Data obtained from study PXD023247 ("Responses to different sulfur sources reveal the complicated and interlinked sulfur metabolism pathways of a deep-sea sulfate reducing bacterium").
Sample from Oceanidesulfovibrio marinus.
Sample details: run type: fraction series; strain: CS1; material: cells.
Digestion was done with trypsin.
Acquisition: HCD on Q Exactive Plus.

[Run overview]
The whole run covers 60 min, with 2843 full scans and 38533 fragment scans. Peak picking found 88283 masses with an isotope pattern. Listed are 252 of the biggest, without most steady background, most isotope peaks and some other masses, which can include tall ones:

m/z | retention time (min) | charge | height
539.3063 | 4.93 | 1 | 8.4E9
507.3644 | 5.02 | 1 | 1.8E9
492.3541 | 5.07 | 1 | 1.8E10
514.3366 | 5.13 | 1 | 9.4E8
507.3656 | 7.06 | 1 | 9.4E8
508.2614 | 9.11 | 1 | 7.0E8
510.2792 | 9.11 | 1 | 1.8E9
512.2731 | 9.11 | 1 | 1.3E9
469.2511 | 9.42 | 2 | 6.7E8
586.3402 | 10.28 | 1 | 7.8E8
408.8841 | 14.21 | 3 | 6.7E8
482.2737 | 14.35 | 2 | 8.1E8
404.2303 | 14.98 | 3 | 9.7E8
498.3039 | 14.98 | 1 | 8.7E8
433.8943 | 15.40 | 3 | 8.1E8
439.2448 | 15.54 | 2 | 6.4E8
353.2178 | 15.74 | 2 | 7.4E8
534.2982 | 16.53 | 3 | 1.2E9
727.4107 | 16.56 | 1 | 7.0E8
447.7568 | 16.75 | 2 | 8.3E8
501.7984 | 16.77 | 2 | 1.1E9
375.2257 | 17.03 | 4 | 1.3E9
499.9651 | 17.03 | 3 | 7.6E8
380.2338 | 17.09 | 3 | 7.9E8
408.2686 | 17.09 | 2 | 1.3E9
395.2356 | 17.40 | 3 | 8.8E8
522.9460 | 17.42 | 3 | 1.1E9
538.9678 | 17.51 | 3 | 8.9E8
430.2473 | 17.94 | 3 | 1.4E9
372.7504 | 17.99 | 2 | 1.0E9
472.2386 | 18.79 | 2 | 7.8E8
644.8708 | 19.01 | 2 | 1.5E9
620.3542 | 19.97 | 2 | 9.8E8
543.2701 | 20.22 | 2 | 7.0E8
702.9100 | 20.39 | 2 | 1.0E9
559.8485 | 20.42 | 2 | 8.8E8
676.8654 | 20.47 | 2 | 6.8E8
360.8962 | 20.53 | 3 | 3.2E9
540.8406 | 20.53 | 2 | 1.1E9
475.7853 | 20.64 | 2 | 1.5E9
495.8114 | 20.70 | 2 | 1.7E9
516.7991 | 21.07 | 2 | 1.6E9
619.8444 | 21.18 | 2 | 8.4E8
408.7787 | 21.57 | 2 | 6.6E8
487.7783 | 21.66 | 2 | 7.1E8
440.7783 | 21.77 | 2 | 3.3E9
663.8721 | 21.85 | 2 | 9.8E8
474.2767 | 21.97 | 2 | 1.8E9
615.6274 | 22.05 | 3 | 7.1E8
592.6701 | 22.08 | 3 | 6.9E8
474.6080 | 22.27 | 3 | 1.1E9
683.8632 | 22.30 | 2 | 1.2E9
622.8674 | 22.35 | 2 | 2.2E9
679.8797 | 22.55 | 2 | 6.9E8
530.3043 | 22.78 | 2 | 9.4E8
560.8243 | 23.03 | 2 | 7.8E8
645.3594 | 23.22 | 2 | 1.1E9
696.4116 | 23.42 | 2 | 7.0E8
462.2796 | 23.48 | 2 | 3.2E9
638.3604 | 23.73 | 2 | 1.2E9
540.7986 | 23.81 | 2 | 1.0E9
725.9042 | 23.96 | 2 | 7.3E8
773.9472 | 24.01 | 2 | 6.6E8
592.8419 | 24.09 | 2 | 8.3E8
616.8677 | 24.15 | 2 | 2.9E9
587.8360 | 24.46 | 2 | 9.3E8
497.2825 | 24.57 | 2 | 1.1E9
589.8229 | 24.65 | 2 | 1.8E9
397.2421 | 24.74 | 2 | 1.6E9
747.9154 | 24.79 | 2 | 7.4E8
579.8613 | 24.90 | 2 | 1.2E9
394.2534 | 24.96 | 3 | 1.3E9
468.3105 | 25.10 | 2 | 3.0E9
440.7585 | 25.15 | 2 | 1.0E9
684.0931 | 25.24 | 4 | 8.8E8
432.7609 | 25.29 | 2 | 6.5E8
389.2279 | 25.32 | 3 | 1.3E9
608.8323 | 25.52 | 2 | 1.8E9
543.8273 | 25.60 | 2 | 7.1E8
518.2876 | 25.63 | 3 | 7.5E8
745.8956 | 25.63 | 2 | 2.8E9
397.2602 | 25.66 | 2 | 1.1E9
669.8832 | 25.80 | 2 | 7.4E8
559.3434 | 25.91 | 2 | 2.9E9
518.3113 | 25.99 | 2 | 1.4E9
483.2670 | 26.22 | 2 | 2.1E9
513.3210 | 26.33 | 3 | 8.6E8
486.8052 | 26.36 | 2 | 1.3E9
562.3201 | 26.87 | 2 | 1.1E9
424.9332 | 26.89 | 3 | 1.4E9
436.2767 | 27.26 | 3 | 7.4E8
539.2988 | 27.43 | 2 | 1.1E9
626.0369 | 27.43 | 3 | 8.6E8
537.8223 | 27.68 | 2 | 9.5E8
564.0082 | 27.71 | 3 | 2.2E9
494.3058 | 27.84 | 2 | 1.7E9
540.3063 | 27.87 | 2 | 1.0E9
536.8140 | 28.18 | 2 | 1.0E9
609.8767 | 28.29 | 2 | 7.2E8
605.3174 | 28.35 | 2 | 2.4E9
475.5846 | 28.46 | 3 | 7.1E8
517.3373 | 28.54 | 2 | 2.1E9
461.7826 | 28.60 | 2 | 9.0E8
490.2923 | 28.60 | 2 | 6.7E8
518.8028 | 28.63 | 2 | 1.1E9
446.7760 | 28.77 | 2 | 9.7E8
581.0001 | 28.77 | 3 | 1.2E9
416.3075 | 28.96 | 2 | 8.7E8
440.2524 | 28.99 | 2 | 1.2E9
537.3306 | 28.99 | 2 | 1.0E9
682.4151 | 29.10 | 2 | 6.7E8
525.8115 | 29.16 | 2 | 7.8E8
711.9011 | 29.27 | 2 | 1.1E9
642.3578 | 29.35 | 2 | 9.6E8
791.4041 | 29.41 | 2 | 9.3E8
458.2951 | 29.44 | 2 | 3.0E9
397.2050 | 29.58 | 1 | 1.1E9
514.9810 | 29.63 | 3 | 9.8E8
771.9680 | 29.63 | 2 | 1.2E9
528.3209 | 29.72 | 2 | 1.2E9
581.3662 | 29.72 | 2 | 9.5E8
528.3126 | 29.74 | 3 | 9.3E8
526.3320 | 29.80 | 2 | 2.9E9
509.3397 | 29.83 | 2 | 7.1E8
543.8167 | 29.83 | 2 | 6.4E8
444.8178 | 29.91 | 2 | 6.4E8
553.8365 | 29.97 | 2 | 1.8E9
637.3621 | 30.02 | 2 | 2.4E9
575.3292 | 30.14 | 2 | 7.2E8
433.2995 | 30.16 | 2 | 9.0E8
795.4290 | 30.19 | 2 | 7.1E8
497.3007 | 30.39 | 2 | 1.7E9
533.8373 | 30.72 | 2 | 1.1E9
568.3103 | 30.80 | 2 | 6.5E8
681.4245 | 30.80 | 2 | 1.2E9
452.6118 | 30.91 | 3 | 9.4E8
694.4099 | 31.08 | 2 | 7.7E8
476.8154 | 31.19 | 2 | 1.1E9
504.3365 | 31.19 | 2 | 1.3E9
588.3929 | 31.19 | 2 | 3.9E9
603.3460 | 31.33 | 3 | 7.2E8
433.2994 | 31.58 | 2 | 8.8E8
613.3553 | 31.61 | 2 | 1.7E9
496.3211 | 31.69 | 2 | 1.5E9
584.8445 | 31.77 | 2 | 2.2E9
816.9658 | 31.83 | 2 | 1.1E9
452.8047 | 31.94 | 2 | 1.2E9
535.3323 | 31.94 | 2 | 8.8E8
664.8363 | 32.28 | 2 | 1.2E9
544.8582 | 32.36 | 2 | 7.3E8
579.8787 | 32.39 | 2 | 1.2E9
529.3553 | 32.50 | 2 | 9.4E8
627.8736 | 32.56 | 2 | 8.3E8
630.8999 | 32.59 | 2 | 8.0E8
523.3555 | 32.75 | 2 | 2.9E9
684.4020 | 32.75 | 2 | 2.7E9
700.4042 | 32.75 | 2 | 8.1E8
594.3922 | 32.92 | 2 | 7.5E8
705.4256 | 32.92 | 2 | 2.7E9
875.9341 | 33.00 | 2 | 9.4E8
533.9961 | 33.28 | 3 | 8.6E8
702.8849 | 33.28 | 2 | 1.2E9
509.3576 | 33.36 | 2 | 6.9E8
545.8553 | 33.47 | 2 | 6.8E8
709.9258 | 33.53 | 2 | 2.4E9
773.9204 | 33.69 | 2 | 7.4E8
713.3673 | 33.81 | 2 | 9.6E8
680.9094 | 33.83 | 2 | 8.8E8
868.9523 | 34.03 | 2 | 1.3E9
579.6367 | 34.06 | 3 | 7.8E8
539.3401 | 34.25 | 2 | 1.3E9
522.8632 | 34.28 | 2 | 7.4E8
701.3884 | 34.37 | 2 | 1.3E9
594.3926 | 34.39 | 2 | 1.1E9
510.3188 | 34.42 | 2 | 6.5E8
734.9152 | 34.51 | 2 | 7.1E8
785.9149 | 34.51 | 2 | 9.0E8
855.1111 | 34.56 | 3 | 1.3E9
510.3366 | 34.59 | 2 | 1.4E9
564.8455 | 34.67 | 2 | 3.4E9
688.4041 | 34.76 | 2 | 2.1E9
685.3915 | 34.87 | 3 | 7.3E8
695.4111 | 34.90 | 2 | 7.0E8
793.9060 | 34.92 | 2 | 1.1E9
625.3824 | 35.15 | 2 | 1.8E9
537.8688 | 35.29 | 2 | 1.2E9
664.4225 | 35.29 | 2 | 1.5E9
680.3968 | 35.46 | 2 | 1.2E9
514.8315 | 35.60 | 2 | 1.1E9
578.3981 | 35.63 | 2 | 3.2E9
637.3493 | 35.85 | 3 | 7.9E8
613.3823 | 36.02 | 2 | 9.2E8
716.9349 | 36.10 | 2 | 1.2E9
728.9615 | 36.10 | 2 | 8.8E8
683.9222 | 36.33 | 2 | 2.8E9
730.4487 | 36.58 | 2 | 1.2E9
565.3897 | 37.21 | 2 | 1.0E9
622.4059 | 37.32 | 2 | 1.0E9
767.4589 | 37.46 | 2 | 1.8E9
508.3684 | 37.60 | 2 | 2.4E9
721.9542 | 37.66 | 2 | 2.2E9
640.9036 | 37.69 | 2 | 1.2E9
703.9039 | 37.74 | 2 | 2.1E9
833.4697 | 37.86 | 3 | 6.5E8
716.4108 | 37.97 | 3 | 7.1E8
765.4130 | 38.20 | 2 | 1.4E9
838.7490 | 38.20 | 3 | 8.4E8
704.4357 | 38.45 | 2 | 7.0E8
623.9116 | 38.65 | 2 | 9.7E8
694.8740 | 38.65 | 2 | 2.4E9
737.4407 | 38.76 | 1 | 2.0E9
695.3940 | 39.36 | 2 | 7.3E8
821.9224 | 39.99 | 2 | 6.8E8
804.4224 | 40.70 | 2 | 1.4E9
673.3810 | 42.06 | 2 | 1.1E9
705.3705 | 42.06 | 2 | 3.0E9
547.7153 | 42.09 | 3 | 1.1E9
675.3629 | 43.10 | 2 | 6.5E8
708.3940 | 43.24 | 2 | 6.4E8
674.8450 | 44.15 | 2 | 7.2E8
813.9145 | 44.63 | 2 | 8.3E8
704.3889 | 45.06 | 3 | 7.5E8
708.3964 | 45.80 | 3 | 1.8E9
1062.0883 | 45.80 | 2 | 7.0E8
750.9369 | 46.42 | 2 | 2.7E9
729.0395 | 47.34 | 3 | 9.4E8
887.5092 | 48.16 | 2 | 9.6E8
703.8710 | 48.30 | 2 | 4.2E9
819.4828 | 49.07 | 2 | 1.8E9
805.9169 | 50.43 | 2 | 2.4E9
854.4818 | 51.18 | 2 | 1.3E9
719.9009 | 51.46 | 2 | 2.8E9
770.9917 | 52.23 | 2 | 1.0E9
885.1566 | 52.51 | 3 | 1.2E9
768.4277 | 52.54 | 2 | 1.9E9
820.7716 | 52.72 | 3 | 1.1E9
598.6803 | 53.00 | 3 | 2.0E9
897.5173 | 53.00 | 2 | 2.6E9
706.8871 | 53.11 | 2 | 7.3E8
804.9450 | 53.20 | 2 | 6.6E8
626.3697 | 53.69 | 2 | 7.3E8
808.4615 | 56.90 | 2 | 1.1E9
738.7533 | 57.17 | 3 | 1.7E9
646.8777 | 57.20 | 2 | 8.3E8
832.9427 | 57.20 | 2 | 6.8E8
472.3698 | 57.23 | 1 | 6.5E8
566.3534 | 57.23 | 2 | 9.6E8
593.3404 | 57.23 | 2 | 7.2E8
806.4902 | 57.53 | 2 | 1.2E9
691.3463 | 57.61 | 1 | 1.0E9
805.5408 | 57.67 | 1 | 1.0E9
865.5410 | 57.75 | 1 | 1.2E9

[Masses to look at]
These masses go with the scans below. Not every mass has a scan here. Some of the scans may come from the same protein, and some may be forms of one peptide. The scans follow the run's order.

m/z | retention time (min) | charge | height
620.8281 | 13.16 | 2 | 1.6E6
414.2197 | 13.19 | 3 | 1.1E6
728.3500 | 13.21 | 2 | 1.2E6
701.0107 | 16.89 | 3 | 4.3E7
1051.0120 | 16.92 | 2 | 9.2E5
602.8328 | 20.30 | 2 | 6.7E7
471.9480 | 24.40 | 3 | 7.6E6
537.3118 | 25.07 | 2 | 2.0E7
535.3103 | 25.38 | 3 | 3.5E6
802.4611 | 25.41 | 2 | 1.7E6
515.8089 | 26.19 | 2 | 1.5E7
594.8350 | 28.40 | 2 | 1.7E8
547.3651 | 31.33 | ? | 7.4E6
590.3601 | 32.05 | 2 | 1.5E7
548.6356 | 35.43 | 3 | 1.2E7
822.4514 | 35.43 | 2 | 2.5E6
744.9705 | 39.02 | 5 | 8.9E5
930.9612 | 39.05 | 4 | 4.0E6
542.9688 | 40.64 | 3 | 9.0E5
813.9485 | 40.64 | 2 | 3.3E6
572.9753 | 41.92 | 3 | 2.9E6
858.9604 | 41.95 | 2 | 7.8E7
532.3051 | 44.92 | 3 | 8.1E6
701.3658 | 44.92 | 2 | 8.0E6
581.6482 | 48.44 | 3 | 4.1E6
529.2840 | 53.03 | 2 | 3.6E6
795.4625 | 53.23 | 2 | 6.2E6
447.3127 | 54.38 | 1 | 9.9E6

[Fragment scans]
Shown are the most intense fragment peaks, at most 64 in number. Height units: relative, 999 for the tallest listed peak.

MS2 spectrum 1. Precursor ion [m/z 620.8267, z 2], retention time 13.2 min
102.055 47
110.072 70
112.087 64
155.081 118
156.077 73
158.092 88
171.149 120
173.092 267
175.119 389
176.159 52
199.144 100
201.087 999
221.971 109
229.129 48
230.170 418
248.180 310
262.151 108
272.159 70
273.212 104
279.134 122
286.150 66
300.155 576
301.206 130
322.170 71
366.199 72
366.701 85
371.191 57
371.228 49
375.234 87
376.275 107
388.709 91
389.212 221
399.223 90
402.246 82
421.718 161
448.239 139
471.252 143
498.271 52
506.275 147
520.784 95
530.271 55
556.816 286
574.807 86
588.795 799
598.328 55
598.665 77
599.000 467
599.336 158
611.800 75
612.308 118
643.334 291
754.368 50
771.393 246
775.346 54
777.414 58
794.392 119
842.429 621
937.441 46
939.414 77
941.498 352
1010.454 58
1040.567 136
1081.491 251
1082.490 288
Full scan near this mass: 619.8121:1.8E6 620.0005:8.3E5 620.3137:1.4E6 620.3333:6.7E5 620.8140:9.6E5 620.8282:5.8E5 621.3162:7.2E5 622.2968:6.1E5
Peptide matches:
- AEVVAQHMISR [secure]
Peak labels:
mz,ion
102.055,imm E
110.072,imm H
112.087,imm R-NH3
158.092,y1-NH3+
171.149,int(VV-CO)
173.092,a2+
175.119,y1+
199.144,int(VV)
201.087,b2+
262.151,y2+
272.159,a3+
300.155,b3+
322.170,y5++
371.228,a4+
375.234,y3+
399.223,b4+
421.718,y7++
471.252,y8++
506.275,y4+
520.784,y9++
612.308,prec-NH3++
643.334,y5+
754.368,y6-NH3+
771.393,y6+
842.429,y7+
941.498,y8+
1040.567,y9+

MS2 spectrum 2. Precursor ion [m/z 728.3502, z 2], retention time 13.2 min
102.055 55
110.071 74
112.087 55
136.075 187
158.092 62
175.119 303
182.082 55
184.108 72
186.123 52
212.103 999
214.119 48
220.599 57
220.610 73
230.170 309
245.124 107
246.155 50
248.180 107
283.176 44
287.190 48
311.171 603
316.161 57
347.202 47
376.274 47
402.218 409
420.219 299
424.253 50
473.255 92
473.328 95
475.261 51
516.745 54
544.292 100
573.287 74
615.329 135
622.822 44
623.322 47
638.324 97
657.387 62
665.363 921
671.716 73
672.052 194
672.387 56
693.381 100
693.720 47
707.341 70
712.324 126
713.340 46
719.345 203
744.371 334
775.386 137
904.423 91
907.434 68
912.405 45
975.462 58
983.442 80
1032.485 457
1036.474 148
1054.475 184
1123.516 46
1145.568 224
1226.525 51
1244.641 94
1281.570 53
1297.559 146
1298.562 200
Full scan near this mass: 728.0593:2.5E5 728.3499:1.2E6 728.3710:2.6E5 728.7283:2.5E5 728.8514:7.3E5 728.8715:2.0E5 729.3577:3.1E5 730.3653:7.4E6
Peptide matches:
- (tmt)-GDAAAEYESASR [secure]
Peak labels:
mz,ion
102.055,imm E
112.087,imm R-NH3
136.075,imm Y
158.092,y1-NH3+
175.119,y1+
214.119,int(AAA)
230.170,whole tag
245.124,y2-NH3+
287.190,b1+
316.161,y3-NH3+
402.218,b2+
420.219,y4+
473.255,b3+
544.292,b4+
615.329,b5+
712.324,y6+
719.345,prec-H2O++
744.371,b6+
907.434,b7+
912.405,y8+
983.442,y9+
1036.474,b8+
1054.475,y10+
1123.516,b9+
1281.570,b11+

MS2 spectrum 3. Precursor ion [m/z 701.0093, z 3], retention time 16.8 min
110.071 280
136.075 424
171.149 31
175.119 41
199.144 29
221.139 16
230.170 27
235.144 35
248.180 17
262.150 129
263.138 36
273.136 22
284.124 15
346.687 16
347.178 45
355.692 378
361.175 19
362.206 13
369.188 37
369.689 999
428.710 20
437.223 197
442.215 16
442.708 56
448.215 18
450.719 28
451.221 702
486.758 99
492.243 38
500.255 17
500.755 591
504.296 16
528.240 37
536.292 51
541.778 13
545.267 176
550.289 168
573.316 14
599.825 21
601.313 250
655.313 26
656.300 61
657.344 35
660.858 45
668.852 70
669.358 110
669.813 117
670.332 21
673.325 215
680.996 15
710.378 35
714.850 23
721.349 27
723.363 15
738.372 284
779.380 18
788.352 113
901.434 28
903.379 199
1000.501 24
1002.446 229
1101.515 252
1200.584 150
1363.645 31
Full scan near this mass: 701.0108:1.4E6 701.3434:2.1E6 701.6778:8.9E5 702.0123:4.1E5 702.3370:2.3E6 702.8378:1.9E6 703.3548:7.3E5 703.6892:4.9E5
Peptide matches:
- (tmt)-QENHYVVVDDQPGESR [secure]
Peak labels:
mz,ion
110.071,imm H
136.075,imm Y
171.149,int(VV-CO)
175.119,y1+
199.144,int(VV)
230.170,whole tag
235.144,int(YV-CO)
262.150,y2+
263.138,int(YV)
273.136,y5++
284.124,int(PGE)
361.175,b4-NH3++
362.206,int(YVV)
369.689,b4++
442.215,b5-H2O++
442.708,b5-NH3++
448.215,y4+
451.221,b5++
492.243,b6-NH3++
500.755,b6++
528.240,y5-NH3+
541.778,b7-NH3++
545.267,y5+
550.289,b7++
573.316,a3+
599.825,b8++
601.313,b3+
655.313,y6-H2O+
656.300,y6-NH3+
673.325,y6+
710.378,a4+
714.850,b10++
721.349,b4-NH3+
738.372,b4+
788.352,y7+
901.434,b5+
903.379,y8+
1000.501,b6+
1002.446,y9+
1101.515,y10+
1200.584,y11+
1363.645,y12+

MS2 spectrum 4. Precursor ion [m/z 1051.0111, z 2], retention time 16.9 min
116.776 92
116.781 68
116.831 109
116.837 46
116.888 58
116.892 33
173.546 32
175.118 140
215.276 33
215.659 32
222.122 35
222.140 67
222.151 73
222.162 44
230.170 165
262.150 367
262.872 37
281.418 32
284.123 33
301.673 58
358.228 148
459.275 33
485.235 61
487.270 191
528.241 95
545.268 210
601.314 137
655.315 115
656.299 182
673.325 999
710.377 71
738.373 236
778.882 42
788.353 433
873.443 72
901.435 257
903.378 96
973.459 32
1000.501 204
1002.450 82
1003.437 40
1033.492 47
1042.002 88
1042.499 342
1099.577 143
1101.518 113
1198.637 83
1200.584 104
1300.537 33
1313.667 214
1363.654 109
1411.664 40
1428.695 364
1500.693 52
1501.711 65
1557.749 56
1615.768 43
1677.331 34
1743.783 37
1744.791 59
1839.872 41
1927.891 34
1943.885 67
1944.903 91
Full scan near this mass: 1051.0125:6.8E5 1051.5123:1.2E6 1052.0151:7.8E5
The same neutral mass as scan 3, at another charge and at about the same time. Shared peaks include that scan's y5+, y6+, y7+, y8+, y9+, y10+, y11+ and y12+.
Peptide matches:
- (tmt)-QENHYVVVDDQPGESR [secure]
Peak labels:
mz,ion
175.118,y1+
230.170,whole tag
262.150,y2+
284.123,int(PGE)
358.228,b1+
459.275,a2+
487.270,b2+
528.241,y5-NH3+
545.268,y5+
601.314,b3+
655.315,y6-H2O+
656.299,y6-NH3+
673.325,y6+
710.377,a4+
738.373,b4+
778.882,b11++
788.353,y7+
873.443,a5+
901.435,b5+
903.378,y8+
1000.501,b6+
1002.450,y9+
1042.002,prec-H2O++
1042.499,prec-NH3++
1099.577,b7+
1101.518,y10+
1198.637,b8+
1200.584,y11+
1313.667,b9+
1363.654,y12+
1411.664,b10-NH3+
1428.695,b10+
1500.693,y13+
1743.783,y15+
1744.791,y15+ 13C
1839.872,b14+

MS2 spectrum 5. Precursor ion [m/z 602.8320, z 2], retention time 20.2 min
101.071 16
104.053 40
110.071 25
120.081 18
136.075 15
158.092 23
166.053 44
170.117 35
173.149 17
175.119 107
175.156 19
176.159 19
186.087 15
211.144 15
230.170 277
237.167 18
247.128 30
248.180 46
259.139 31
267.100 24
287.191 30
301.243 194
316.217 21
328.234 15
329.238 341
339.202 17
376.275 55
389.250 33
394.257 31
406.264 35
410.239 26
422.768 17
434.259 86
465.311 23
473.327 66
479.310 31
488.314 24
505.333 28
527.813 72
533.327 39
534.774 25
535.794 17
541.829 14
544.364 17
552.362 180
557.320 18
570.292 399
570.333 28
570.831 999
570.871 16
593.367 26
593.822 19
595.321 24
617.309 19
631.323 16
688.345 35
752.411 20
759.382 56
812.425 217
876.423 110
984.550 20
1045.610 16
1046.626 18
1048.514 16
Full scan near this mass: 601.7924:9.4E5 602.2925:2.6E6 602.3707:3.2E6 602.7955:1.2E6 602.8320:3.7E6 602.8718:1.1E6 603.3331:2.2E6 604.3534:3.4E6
Peptide matches:
- (tmt)-VPGGM(ox)ELTR [probable]
Peak labels:
mz,ion
104.053,imm M
158.092,y1-NH3+
175.119,y1+
230.170,whole tag
259.139,y2-NH3+
301.243,a1+
329.238,b1+
389.250,y3+
465.311,b3-H2O+
570.831,prec-CH4SO++
593.822,prec-H2O++
752.411,b6-CH4SO+
812.425,y8-CH4SO+
876.423,y8+

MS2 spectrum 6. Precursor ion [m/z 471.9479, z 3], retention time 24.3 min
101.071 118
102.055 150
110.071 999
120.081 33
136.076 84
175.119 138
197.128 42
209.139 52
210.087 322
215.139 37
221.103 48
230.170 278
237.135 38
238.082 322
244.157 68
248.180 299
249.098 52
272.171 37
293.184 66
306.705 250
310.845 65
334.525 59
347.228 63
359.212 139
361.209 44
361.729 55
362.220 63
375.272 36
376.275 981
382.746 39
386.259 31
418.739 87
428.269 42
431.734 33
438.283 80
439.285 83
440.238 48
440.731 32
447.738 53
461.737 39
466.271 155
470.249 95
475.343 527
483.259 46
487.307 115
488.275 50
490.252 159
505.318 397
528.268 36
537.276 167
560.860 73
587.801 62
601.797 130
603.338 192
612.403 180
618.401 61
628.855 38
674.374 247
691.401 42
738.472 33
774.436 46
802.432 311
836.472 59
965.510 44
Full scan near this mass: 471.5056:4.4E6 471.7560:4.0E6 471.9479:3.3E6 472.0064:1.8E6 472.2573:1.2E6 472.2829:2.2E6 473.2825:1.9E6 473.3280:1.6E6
Peptide matches:
- (tmt)-MELAQHVK(tmt) [secure]
Peak labels:
mz,ion
101.071,imm Q
102.055,imm E
110.071,imm H
209.139,int(HV-CO)
230.170,whole tag
237.135,int(HV)
306.705,y3++
361.209,b1+
362.220,y4-NH3++
376.275,y1+
461.737,b6-NH3++
466.271,prec-NH3+++
470.249,b6++
475.343,y2+
490.252,b2+
603.338,b3+
612.403,y3+
674.374,b4+
774.436,a5+
802.432,b5+

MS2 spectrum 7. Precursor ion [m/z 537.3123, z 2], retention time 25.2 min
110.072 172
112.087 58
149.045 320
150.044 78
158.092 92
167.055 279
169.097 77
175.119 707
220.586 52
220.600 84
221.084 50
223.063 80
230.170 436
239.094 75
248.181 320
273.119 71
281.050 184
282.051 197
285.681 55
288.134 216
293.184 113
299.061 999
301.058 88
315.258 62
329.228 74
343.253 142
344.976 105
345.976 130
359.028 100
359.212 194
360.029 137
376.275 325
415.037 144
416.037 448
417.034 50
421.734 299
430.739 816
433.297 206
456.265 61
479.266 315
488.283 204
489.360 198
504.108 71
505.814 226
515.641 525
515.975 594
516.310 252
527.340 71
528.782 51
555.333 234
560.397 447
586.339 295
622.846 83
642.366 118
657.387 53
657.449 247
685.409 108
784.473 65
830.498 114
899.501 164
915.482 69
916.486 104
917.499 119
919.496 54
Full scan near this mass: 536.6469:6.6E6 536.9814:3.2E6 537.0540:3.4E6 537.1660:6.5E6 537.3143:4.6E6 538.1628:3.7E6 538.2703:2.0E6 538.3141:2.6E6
Peptide matches:
- (tmt)-LQDVVDR [probable]
Peak labels:
mz,ion
112.087,imm R-NH3
158.092,y1-NH3+
175.119,y1+
230.170,whole tag
273.119,y2-NH3+
315.258,a1+
343.253,b1+
488.283,y4+
586.339,b3+
685.409,b4+
784.473,b5+
899.501,b6+

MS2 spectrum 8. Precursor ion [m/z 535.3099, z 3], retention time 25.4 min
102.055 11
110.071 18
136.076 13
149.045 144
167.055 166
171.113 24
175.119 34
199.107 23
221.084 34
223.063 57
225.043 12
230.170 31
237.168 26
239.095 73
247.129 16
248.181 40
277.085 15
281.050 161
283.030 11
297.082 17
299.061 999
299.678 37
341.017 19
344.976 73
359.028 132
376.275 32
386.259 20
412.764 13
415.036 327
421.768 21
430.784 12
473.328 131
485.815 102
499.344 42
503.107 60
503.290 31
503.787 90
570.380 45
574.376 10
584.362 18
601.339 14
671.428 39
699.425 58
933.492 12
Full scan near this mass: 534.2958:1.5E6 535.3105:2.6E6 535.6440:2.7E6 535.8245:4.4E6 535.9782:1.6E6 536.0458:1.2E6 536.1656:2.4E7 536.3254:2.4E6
Peptide matches:
- (tmt)-GVIAEM(ox)SPTPK(tmt) [probable]
Peak labels:
mz,ion
102.055,imm E
230.170,whole tag
237.168,y2++
376.275,y1+
386.259,b2+
473.328,y2+
499.344,b3+
570.380,b4+
574.376,y3+
671.428,y4+
699.425,b5+
933.492,b7+

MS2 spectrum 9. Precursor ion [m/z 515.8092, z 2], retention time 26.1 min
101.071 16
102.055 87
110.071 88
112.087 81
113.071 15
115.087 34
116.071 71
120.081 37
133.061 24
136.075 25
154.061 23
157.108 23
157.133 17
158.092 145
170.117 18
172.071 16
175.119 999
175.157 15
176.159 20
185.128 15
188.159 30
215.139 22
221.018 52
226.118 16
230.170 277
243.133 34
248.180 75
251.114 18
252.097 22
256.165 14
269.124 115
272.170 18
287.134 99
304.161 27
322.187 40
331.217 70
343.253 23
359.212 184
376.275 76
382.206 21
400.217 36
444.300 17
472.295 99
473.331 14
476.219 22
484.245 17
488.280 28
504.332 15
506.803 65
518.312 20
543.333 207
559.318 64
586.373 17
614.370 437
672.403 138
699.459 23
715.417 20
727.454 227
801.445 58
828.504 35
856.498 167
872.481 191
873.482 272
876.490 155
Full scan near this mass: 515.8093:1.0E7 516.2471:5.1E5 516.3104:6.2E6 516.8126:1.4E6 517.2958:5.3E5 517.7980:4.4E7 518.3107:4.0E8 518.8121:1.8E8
Peptide matches:
- (tmt)-ELAALER [secure]
Peak labels:
mz,ion
102.055,imm E
112.087,imm R-NH3
157.108,y1-H2O+
157.133,int(LA-CO)
158.092,y1-NH3+
175.119,y1+
185.128,int(LA)
215.139,int(LE-CO)
230.170,whole tag
243.133,int(LE)
256.165,int(LAA)
287.134,y2-NH3+
304.161,y2+
331.217,a1+
359.212,b1+
400.217,y3-NH3+
444.300,a2+
472.295,b2+
488.280,y4+
506.803,prec-H2O++
543.333,b3+
559.318,y5+
586.373,a4+
614.370,b4+
672.403,y6+
699.459,a5+
727.454,b5+
828.504,a6+
856.498,b6+

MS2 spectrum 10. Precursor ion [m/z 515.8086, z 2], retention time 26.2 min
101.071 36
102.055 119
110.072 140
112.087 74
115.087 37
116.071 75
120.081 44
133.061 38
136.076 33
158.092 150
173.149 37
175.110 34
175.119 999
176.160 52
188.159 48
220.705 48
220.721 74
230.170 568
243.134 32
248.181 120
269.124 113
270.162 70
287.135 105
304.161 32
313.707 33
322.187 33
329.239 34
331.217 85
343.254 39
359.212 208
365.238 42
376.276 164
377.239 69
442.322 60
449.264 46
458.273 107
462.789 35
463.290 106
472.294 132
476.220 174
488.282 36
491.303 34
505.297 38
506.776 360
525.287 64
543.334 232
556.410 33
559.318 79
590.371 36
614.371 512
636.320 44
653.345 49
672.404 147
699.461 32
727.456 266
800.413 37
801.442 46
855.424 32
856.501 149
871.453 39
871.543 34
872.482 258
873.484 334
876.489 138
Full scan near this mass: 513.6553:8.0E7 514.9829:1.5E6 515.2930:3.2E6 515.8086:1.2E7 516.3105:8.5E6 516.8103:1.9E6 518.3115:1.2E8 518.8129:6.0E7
Same precursor as scan 9 and at about the same time. The peaks in common include scan 9's b4+, b5+, b6+, y1+, y2+, y4+, y5+ and y6+.
Peptide matches:
- (tmt)-ELAALER [secure]
Peak labels:
mz,ion
102.055,imm E
112.087,imm R-NH3
158.092,y1-NH3+
175.119,y1+
230.170,whole tag
243.134,int(LE)
287.135,y2-NH3+
304.161,y2+
331.217,a1+
359.212,b1+
472.294,b2+
488.282,y4+
543.334,b3+
559.318,y5+
614.371,b4+
672.404,y6+
699.461,a5+
727.456,b5+
856.501,b6+

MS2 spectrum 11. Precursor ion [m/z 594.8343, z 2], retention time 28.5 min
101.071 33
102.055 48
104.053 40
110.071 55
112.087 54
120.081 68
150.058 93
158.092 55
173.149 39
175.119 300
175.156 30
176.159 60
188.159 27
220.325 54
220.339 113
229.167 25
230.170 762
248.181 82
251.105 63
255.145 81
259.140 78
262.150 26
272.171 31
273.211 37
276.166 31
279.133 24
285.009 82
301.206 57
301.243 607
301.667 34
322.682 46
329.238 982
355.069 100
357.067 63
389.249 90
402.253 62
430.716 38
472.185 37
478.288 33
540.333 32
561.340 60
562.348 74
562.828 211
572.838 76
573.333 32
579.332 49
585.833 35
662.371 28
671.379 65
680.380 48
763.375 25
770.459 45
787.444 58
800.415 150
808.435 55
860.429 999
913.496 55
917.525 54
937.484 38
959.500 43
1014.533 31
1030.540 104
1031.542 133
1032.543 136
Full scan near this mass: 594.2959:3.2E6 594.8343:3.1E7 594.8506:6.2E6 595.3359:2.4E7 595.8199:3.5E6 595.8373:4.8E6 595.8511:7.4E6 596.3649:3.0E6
Compared with scan 5, this peptide measures about 16.00 Da lighter. The peaks in common include scan 5's b1+, y1+ and y3+. Shifted by that mass: scan 5's y8+ to 860.429.
Peptide matches:
- (tmt)-VPGGMELTR [secure]
Peak labels:
mz,ion
102.055,imm E
104.053,imm M
112.087,imm R-NH3
158.092,y1-NH3+
175.119,y1+
230.170,whole tag
259.140,y2-NH3+
276.166,y2+
301.243,a1+
329.238,b1+
389.249,y3+
430.716,y8++
472.185,int(PGGME)
540.333,b4+
585.833,prec-H2O++
671.379,b5+
763.375,y7+
800.415,b6+
860.429,y8+
913.496,b7+

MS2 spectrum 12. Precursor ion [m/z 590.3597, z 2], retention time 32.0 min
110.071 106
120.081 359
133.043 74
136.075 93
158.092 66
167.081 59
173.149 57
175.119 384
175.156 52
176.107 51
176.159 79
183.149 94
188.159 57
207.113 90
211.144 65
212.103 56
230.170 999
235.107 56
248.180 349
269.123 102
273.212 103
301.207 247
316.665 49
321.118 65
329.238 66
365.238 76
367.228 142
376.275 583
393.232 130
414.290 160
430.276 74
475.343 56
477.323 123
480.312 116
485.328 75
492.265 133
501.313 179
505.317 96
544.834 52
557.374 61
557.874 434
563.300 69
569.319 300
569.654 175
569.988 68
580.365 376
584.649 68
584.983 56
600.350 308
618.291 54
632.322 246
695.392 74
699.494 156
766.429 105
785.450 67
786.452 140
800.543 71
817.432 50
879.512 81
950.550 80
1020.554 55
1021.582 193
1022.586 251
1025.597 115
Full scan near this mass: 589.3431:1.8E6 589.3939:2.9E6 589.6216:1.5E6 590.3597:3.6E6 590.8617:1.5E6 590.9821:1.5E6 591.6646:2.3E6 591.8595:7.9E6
Peptide matches:
- (tmt)-ALADGFK(tmt) [secure]
Peak labels:
mz,ion
120.081,imm F
230.170,whole tag
273.212,a1+
301.207,b1+
376.275,y1+
414.290,b2+
485.328,b3+
580.365,y3+
600.350,b4+
695.392,y4+
766.429,y5+
879.512,y6+

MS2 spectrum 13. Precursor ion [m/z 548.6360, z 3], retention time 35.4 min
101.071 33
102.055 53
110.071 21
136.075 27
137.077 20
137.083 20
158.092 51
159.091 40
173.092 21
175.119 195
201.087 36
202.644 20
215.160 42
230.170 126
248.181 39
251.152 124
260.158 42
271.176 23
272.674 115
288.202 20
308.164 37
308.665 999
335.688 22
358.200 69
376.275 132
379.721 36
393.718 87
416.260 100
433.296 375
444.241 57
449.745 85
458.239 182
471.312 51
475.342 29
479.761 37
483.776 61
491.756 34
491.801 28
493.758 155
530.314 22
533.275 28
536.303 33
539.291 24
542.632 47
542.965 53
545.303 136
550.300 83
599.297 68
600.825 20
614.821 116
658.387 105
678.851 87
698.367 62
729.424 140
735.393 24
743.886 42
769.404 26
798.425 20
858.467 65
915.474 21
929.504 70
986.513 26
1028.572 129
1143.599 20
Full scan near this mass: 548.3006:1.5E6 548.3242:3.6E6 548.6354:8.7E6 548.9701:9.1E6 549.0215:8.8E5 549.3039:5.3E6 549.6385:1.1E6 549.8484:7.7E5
Peptide matches:
- (tmt)-RDDVAEALEQLR [secure]
Peak labels:
mz,ion
101.071,imm Q
102.055,imm E
158.092,y1-NH3+
173.092,int(AE-CO)
175.119,y1+
201.087,int(AE)
230.170,whole tag
251.152,b2++
271.176,y2-NH3+
288.202,y2+
308.665,b3++
358.200,b4++
393.718,b5++
416.260,y3+
458.239,b6++
493.758,b7++
542.632,prec-H2O+++
542.965,prec-H2O+++ 13C
545.303,y4+
550.300,b8++
599.297,b3-NH3+
614.821,b9++
658.387,y5+
678.851,b10++
698.367,b4-NH3+
729.424,y6+
735.393,b11++
769.404,b5-NH3+
858.467,y7+
915.474,b6+
929.504,y8+
986.513,b7+
1028.572,y9+
1143.599,y10+

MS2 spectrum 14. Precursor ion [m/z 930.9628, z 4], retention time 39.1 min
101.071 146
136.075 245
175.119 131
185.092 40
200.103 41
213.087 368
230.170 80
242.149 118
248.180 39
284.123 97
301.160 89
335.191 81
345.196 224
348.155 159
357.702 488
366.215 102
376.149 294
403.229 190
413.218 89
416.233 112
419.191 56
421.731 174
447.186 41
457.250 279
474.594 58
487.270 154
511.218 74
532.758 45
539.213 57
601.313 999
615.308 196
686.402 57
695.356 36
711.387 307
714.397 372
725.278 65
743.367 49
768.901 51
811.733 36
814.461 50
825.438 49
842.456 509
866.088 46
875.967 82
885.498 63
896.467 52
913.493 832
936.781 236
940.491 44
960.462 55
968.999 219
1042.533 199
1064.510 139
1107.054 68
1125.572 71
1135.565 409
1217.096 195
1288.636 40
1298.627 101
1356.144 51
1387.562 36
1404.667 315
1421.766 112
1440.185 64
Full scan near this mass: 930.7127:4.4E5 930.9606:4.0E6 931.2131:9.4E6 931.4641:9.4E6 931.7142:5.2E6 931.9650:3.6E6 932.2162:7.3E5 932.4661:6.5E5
Peptide matches:
- (tmt)-N(deam)AANLQAPDYYGEFGETLDK(tmt)PSHQPDVER [secure]
Peak labels:
mz,ion
101.071,imm Q
136.075,imm Y
175.119,y1+
185.092,int(PS)
200.103,int(QA)
213.087,int(PD)
230.170,whole tag
242.149,int(LQ)
284.123,int(APD)
345.196,b1+
376.149,int(PDY)
403.229,y3+
416.233,b2+
447.186,int(APDY)
474.594,y10+++
487.270,b3+
532.758,y9++
539.213,int(PDYY)
601.313,b4+
615.308,y5+
686.402,a5+
695.356,y16+++
711.387,y10++
714.397,b5+
725.278,int(PDYYGE)
743.367,y6+
768.901,y11++
811.733,y19+++
814.461,a6+
825.438,y12++
842.456,b6+
866.088,y20+++
875.967,y13++
885.498,a7+
896.467,b7-NH3+
913.493,b7+
936.781,y22+++
940.491,y14++
960.462,y23+++
968.999,y15++
1042.533,y16++
1064.510,y9+
1107.054,y17++
1125.572,b9+
1135.565,y18++
1217.096,y19++
1288.636,b10+
1298.627,y20++
1356.144,y21++
1404.667,y22++
1421.766,y10+
1440.185,y23++

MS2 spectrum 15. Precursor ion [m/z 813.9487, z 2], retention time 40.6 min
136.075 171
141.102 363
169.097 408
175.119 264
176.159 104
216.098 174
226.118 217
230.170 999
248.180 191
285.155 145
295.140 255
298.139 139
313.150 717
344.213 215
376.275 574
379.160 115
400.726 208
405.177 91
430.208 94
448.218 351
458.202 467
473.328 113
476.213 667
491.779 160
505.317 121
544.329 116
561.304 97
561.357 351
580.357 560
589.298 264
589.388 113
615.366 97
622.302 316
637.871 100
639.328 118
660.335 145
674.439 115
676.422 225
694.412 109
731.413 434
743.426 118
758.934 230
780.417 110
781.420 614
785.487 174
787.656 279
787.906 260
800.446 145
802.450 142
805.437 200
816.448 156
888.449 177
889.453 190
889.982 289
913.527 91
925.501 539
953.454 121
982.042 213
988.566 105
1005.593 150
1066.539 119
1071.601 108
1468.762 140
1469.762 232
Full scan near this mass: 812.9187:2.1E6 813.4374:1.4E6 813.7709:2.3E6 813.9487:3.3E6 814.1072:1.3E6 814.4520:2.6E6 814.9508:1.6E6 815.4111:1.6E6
Peptide matches:
- (tmt)-NYDW(diox)LIGQK(tmt) [probable]
Peak labels:
mz,ion
136.075,imm Y
230.170,whole tag
344.213,b1+
376.275,y1+
544.329,y3-NH3+
561.357,y3+
622.302,b3+
674.439,y4+
805.437,prec-NH3++
953.454,b5+
988.566,y6-NH3+
1005.593,y6+
1066.539,b6+

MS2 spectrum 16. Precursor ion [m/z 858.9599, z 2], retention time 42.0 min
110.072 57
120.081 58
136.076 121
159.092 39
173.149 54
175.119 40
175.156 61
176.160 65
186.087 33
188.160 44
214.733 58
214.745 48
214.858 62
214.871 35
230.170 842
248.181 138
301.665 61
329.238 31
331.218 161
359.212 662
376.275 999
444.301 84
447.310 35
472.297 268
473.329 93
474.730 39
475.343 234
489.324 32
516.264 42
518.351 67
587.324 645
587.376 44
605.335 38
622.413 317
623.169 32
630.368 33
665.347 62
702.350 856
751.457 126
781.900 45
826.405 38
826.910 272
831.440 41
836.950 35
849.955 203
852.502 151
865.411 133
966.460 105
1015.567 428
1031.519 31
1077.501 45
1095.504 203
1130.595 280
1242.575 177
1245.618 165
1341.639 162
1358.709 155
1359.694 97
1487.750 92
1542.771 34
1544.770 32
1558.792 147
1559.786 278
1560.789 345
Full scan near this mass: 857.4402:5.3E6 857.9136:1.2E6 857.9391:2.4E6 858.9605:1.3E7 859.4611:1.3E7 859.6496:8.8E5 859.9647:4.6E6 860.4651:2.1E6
Peptide matches:
- (tmt)-EIDDYTEFVK(tmt) [secure]
Peak labels:
mz,ion
120.081,imm F
136.076,imm Y
230.170,whole tag
331.218,a1+
359.212,b1+
376.275,y1+
444.301,a2+
472.297,b2+
475.343,y2+
587.324,b3+
622.413,y3+
702.350,b4+
751.457,y4+
849.955,prec-H2O++
852.502,y5+
865.411,b5+
966.460,b6+
1015.567,y6+
1077.501,b7-H2O+
1095.504,b7+
1130.595,y7+
1242.575,b8+
1245.618,y8+
1341.639,b9+
1358.709,y9+

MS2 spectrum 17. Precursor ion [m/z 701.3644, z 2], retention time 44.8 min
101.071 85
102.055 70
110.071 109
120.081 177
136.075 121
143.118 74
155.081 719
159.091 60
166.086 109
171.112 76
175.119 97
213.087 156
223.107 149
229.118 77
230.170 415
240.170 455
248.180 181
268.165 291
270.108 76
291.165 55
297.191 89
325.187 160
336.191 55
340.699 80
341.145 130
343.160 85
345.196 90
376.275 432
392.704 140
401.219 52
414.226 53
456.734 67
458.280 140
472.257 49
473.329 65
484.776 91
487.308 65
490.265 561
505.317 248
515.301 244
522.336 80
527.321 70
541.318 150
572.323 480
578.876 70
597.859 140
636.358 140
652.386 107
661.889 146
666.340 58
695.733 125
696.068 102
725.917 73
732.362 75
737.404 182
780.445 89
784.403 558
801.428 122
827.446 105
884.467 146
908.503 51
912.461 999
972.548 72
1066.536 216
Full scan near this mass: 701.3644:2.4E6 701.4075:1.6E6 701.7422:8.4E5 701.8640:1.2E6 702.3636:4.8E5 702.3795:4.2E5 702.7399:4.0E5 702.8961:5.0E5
Peptide matches:
- (tmt)-DLGGPDQPGIGF [secure]
Peak labels:
mz,ion
101.071,imm Q
120.081,imm F
166.086,y1+
223.107,y2+
230.170,whole tag
268.165,int(PGI)
270.108,int(GPD)
325.187,int(LGGP)
336.191,y3+
341.145,int(PDQ)
345.196,b1+
458.280,b2+
487.308,a3+
490.265,y5+
515.301,b3+
572.323,b4+
784.403,b6+
884.467,a7+
912.461,b7+
1066.536,b9+

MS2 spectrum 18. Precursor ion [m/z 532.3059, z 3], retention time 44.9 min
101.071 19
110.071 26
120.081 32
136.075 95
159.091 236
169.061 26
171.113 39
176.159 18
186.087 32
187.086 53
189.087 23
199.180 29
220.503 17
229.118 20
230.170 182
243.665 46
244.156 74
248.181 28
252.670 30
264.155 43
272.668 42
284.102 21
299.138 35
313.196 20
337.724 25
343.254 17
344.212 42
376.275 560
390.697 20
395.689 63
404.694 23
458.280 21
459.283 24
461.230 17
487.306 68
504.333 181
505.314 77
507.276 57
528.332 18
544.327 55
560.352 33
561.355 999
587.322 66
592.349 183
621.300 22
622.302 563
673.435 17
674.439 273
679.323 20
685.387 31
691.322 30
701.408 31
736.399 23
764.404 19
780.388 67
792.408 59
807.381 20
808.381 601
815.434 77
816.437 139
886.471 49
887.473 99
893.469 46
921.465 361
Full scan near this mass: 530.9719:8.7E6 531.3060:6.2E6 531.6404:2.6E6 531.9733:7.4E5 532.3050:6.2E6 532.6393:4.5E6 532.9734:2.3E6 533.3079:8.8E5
Relative to scan 15, this peptide measures about 31.99 Da lighter. Shared peaks include that scan's b1+, b3+, y1+, y3+ and y4+. Shifted by that mass: that scan's b5+ to 921.465.
Peptide matches:
- (tmt)-NYDWLIGQK(tmt) [secure]
Peak labels:
mz,ion
101.071,imm Q
136.075,imm Y
159.091,imm W
171.113,int(IG)
186.087,int(GQ)
230.170,whole tag
244.156,y2-NH3++
252.670,y2++
272.668,y3-NH3++
337.724,y4++
344.212,b1+
376.275,y1+
487.306,y6++
504.333,y2+
507.276,b2+
544.327,y3-NH3+
561.355,y3+
622.302,b3+
674.439,y4+
780.388,a4+
808.381,b4+
893.469,a5+
921.465,b5+
Probable co-eluting peptide: (tmt)-LDELDALSEK(tmt)/3 at m/z 530.97, with b2+ 458.280, y2+ 505.314, b3+ 587.322, y3+ 592.349, b5+ 815.434, b6+ 886.471

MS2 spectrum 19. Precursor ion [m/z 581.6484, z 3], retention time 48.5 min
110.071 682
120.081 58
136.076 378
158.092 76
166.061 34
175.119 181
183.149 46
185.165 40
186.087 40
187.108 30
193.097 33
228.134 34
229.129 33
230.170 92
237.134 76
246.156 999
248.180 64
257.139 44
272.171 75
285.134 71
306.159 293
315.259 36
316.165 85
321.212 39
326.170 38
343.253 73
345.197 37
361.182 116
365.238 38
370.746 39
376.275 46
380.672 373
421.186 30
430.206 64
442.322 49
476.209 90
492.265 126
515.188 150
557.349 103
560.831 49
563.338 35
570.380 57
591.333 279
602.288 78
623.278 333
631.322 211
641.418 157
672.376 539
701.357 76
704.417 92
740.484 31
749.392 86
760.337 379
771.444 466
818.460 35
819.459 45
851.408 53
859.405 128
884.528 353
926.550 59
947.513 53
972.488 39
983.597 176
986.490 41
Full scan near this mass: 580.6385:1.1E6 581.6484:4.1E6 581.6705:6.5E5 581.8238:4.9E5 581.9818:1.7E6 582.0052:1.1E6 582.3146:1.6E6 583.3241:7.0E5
Peptide matches:
- (tmt)-IVDDVLVHFDDAR [secure]
Peak labels:
mz,ion
110.071,imm H
120.081,imm F
158.092,y1-NH3+
175.119,y1+
229.129,y2-NH3+
230.170,whole tag
237.134,int(VH)
246.156,y2+
257.139,int(HF-CO)
285.134,int(HF)
315.259,a1+
343.253,b1+
361.182,y3+
380.672,y6++
430.206,y7++
442.322,b2+
476.209,y4+
515.188,int(HFDD)
557.349,b3+
560.831,b8++
623.278,y5+
672.376,b4+
749.392,b11++
760.337,y6+
771.444,b5+
859.405,y7+
884.528,b6+
972.488,y8+
983.597,b7+

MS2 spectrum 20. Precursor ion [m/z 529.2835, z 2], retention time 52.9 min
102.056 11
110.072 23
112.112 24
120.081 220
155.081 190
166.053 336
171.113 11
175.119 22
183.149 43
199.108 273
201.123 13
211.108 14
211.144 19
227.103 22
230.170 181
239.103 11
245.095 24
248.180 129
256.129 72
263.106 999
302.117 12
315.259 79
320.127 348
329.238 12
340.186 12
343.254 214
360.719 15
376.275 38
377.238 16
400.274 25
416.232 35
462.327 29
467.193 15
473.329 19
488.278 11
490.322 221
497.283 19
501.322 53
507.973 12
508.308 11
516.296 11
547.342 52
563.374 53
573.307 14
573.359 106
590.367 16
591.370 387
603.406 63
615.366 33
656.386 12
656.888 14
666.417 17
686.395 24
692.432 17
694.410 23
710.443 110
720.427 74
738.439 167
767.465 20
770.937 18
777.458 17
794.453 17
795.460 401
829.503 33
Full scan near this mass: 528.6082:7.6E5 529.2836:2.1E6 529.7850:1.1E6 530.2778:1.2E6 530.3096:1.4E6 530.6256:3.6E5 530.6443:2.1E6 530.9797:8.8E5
Peptide matches:
- (tmt)-LFTFGPM(ox) [secure]
Peak labels:
mz,ion
102.056,y1-CH4SO+
120.081,imm F
155.081,int(GP)
166.053,y1+
199.108,y2-CH4SO+
230.170,whole tag
245.095,y2-H2O+
256.129,y3-CH4SO+
263.106,y2+
302.117,y3-H2O+
315.259,a1+
320.127,y3+
343.254,b1+
462.327,a2+
467.193,y4+
490.322,b2+
497.283,prec-CH4SO++
563.374,a3+
573.359,b3-H2O+
591.370,b3+
710.443,a4+
720.427,b4-H2O+
738.439,b4+
767.465,a5+
795.460,b5+

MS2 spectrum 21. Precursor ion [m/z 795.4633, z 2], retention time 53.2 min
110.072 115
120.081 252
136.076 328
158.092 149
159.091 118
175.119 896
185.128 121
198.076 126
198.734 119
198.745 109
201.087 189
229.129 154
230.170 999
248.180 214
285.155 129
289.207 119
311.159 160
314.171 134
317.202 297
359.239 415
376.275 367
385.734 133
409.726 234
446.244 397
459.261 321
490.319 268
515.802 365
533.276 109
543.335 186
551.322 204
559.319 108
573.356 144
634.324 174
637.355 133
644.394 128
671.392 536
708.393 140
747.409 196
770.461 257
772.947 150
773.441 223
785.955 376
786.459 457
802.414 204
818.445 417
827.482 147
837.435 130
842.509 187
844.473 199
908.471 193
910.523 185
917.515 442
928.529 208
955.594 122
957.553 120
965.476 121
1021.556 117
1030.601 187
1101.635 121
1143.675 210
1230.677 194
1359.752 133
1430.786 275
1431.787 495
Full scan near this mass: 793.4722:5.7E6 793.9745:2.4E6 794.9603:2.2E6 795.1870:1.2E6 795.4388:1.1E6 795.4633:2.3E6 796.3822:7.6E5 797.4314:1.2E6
Peptide matches:
- (tmt)-SESTLAVLAELAR at M+1 [secure]
Peak labels:
mz,ion
158.092,y1-NH3+
175.119,y1+
229.129,y2-NH3+
230.170,whole tag
289.207,a1+
314.171,int(LAE)
317.202,b1+
359.239,y3+
446.244,b2+
533.276,b3+
559.319,y5+
634.324,b4+
747.409,b5+
785.955,prec-H2O++
786.459,prec-H2O++ 13C
818.445,b6+
842.509,y8+
917.515,b7+
955.594,y9+
1030.601,b8+
1101.635,b9+
1143.675,y11+
1230.677,b10+

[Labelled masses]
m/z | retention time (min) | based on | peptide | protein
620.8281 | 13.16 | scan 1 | AEVVAQHMISR | Rhodanese-like domain-containing protein (A0A6P1ZFZ2)
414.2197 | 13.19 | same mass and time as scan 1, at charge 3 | AEVVAQHMISR | Rhodanese-like domain-containing protein (A0A6P1ZFZ2)
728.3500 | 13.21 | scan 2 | (tmt)-GDAAAEYESASR | YhaN AAA domain-containing protein (A0ABX6NFP3)
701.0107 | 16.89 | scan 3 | (tmt)-QENHYVVVDDQPGESR | Rhodanese-like domain-containing protein (A0A6P1ZFZ2)
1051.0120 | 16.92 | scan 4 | (tmt)-QENHYVVVDDQPGESR | Rhodanese-like domain-containing protein (A0A6P1ZFZ2)
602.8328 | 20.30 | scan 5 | (tmt)-VPGGM(ox)ELTR | aspS
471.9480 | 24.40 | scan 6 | (tmt)-MELAQHVK(tmt) | YhaN AAA domain-containing protein (A0ABX6NFP3)
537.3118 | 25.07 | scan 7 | (tmt)-LQDVVDR | YhaN AAA domain-containing protein (A0ABX6NFP3)
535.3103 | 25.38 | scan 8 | (tmt)-GVIAEM(ox)SPTPK(tmt) | hisS
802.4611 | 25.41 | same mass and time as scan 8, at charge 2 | (tmt)-GVIAEM(ox)SPTPK(tmt) | hisS
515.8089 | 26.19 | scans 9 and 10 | (tmt)-ELAALER | YhaN AAA domain-containing protein (A0ABX6NFP3)
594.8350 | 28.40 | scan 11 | (tmt)-VPGGMELTR | aspS
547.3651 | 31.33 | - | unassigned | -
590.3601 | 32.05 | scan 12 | (tmt)-ALADGFK(tmt) | YhaN AAA domain-containing protein (A0ABX6NFP3)
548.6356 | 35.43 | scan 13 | (tmt)-RDDVAEALEQLR | YhaN AAA domain-containing protein (A0ABX6NFP3)
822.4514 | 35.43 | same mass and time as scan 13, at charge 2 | (tmt)-RDDVAEALEQLR | YhaN AAA domain-containing protein (A0ABX6NFP3)
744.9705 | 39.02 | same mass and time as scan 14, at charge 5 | (tmt)-N(deam)AANLQAPDYYGEFGETLDK(tmt)PSHQPDVER | Rhodanese-like domain-containing protein (A0A6P1ZFZ2)
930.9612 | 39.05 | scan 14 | (tmt)-N(deam)AANLQAPDYYGEFGETLDK(tmt)PSHQPDVER | Rhodanese-like domain-containing protein (A0A6P1ZFZ2)
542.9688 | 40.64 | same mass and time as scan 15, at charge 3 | (tmt)-NYDW(diox)LIGQK(tmt) | Rhodanese-like domain-containing protein (A0A6P1ZFZ2)
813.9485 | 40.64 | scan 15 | (tmt)-NYDW(diox)LIGQK(tmt) | Rhodanese-like domain-containing protein (A0A6P1ZFZ2)
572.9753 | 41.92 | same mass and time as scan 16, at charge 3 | (tmt)-EIDDYTEFVK(tmt) | aspS
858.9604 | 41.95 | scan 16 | (tmt)-EIDDYTEFVK(tmt) | aspS
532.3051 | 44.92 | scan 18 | (tmt)-NYDWLIGQK(tmt) | Rhodanese-like domain-containing protein (A0A6P1ZFZ2)
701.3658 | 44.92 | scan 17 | (tmt)-DLGGPDQPGIGF | hisS
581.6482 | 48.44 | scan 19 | (tmt)-IVDDVLVHFDDAR | YhaN AAA domain-containing protein (A0ABX6NFP3)
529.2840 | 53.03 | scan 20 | (tmt)-LFTFGPM(ox) | hisS
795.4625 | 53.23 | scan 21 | (tmt)-SESTLAVLAELAR at M+1 | YhaN AAA domain-containing protein (A0ABX6NFP3)
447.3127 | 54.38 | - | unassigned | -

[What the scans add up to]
- Scans 1, 3, 4, 14, 15 and 18: 4 peptides of Rhodanese-like domain-containing protein (DQK91_14105, A0A6P1ZFZ2). These scans cover residues 15-43 and 79-114 of its 139 residues.
- Scans 2, 6, 7, 9, 10, 12, 13, 19 and 21: 8 peptides of YhaN AAA domain-containing protein (E8L03_10990, A0ABX6NFP3). These scans cover residues 529-536, 797-803, 847-858, 1091-1102, 1142-1148, 1229-1235 and 1337-1362 of its 1393 residues.
- Scans 5, 11 and 16: 2 peptides of Aspartate--tRNA(Asp/Asn) ligase (aspS, A0A6P1ZJT6). These scans cover residues 349-357 and 359-368 of its 613 residues.
- Scans 8, 17 and 20: 3 peptides of Histidine--tRNA ligase (hisS, A0ABX6NHJ6). These scans cover residues 105-111, 294-305 and 350-360 of its 419 residues.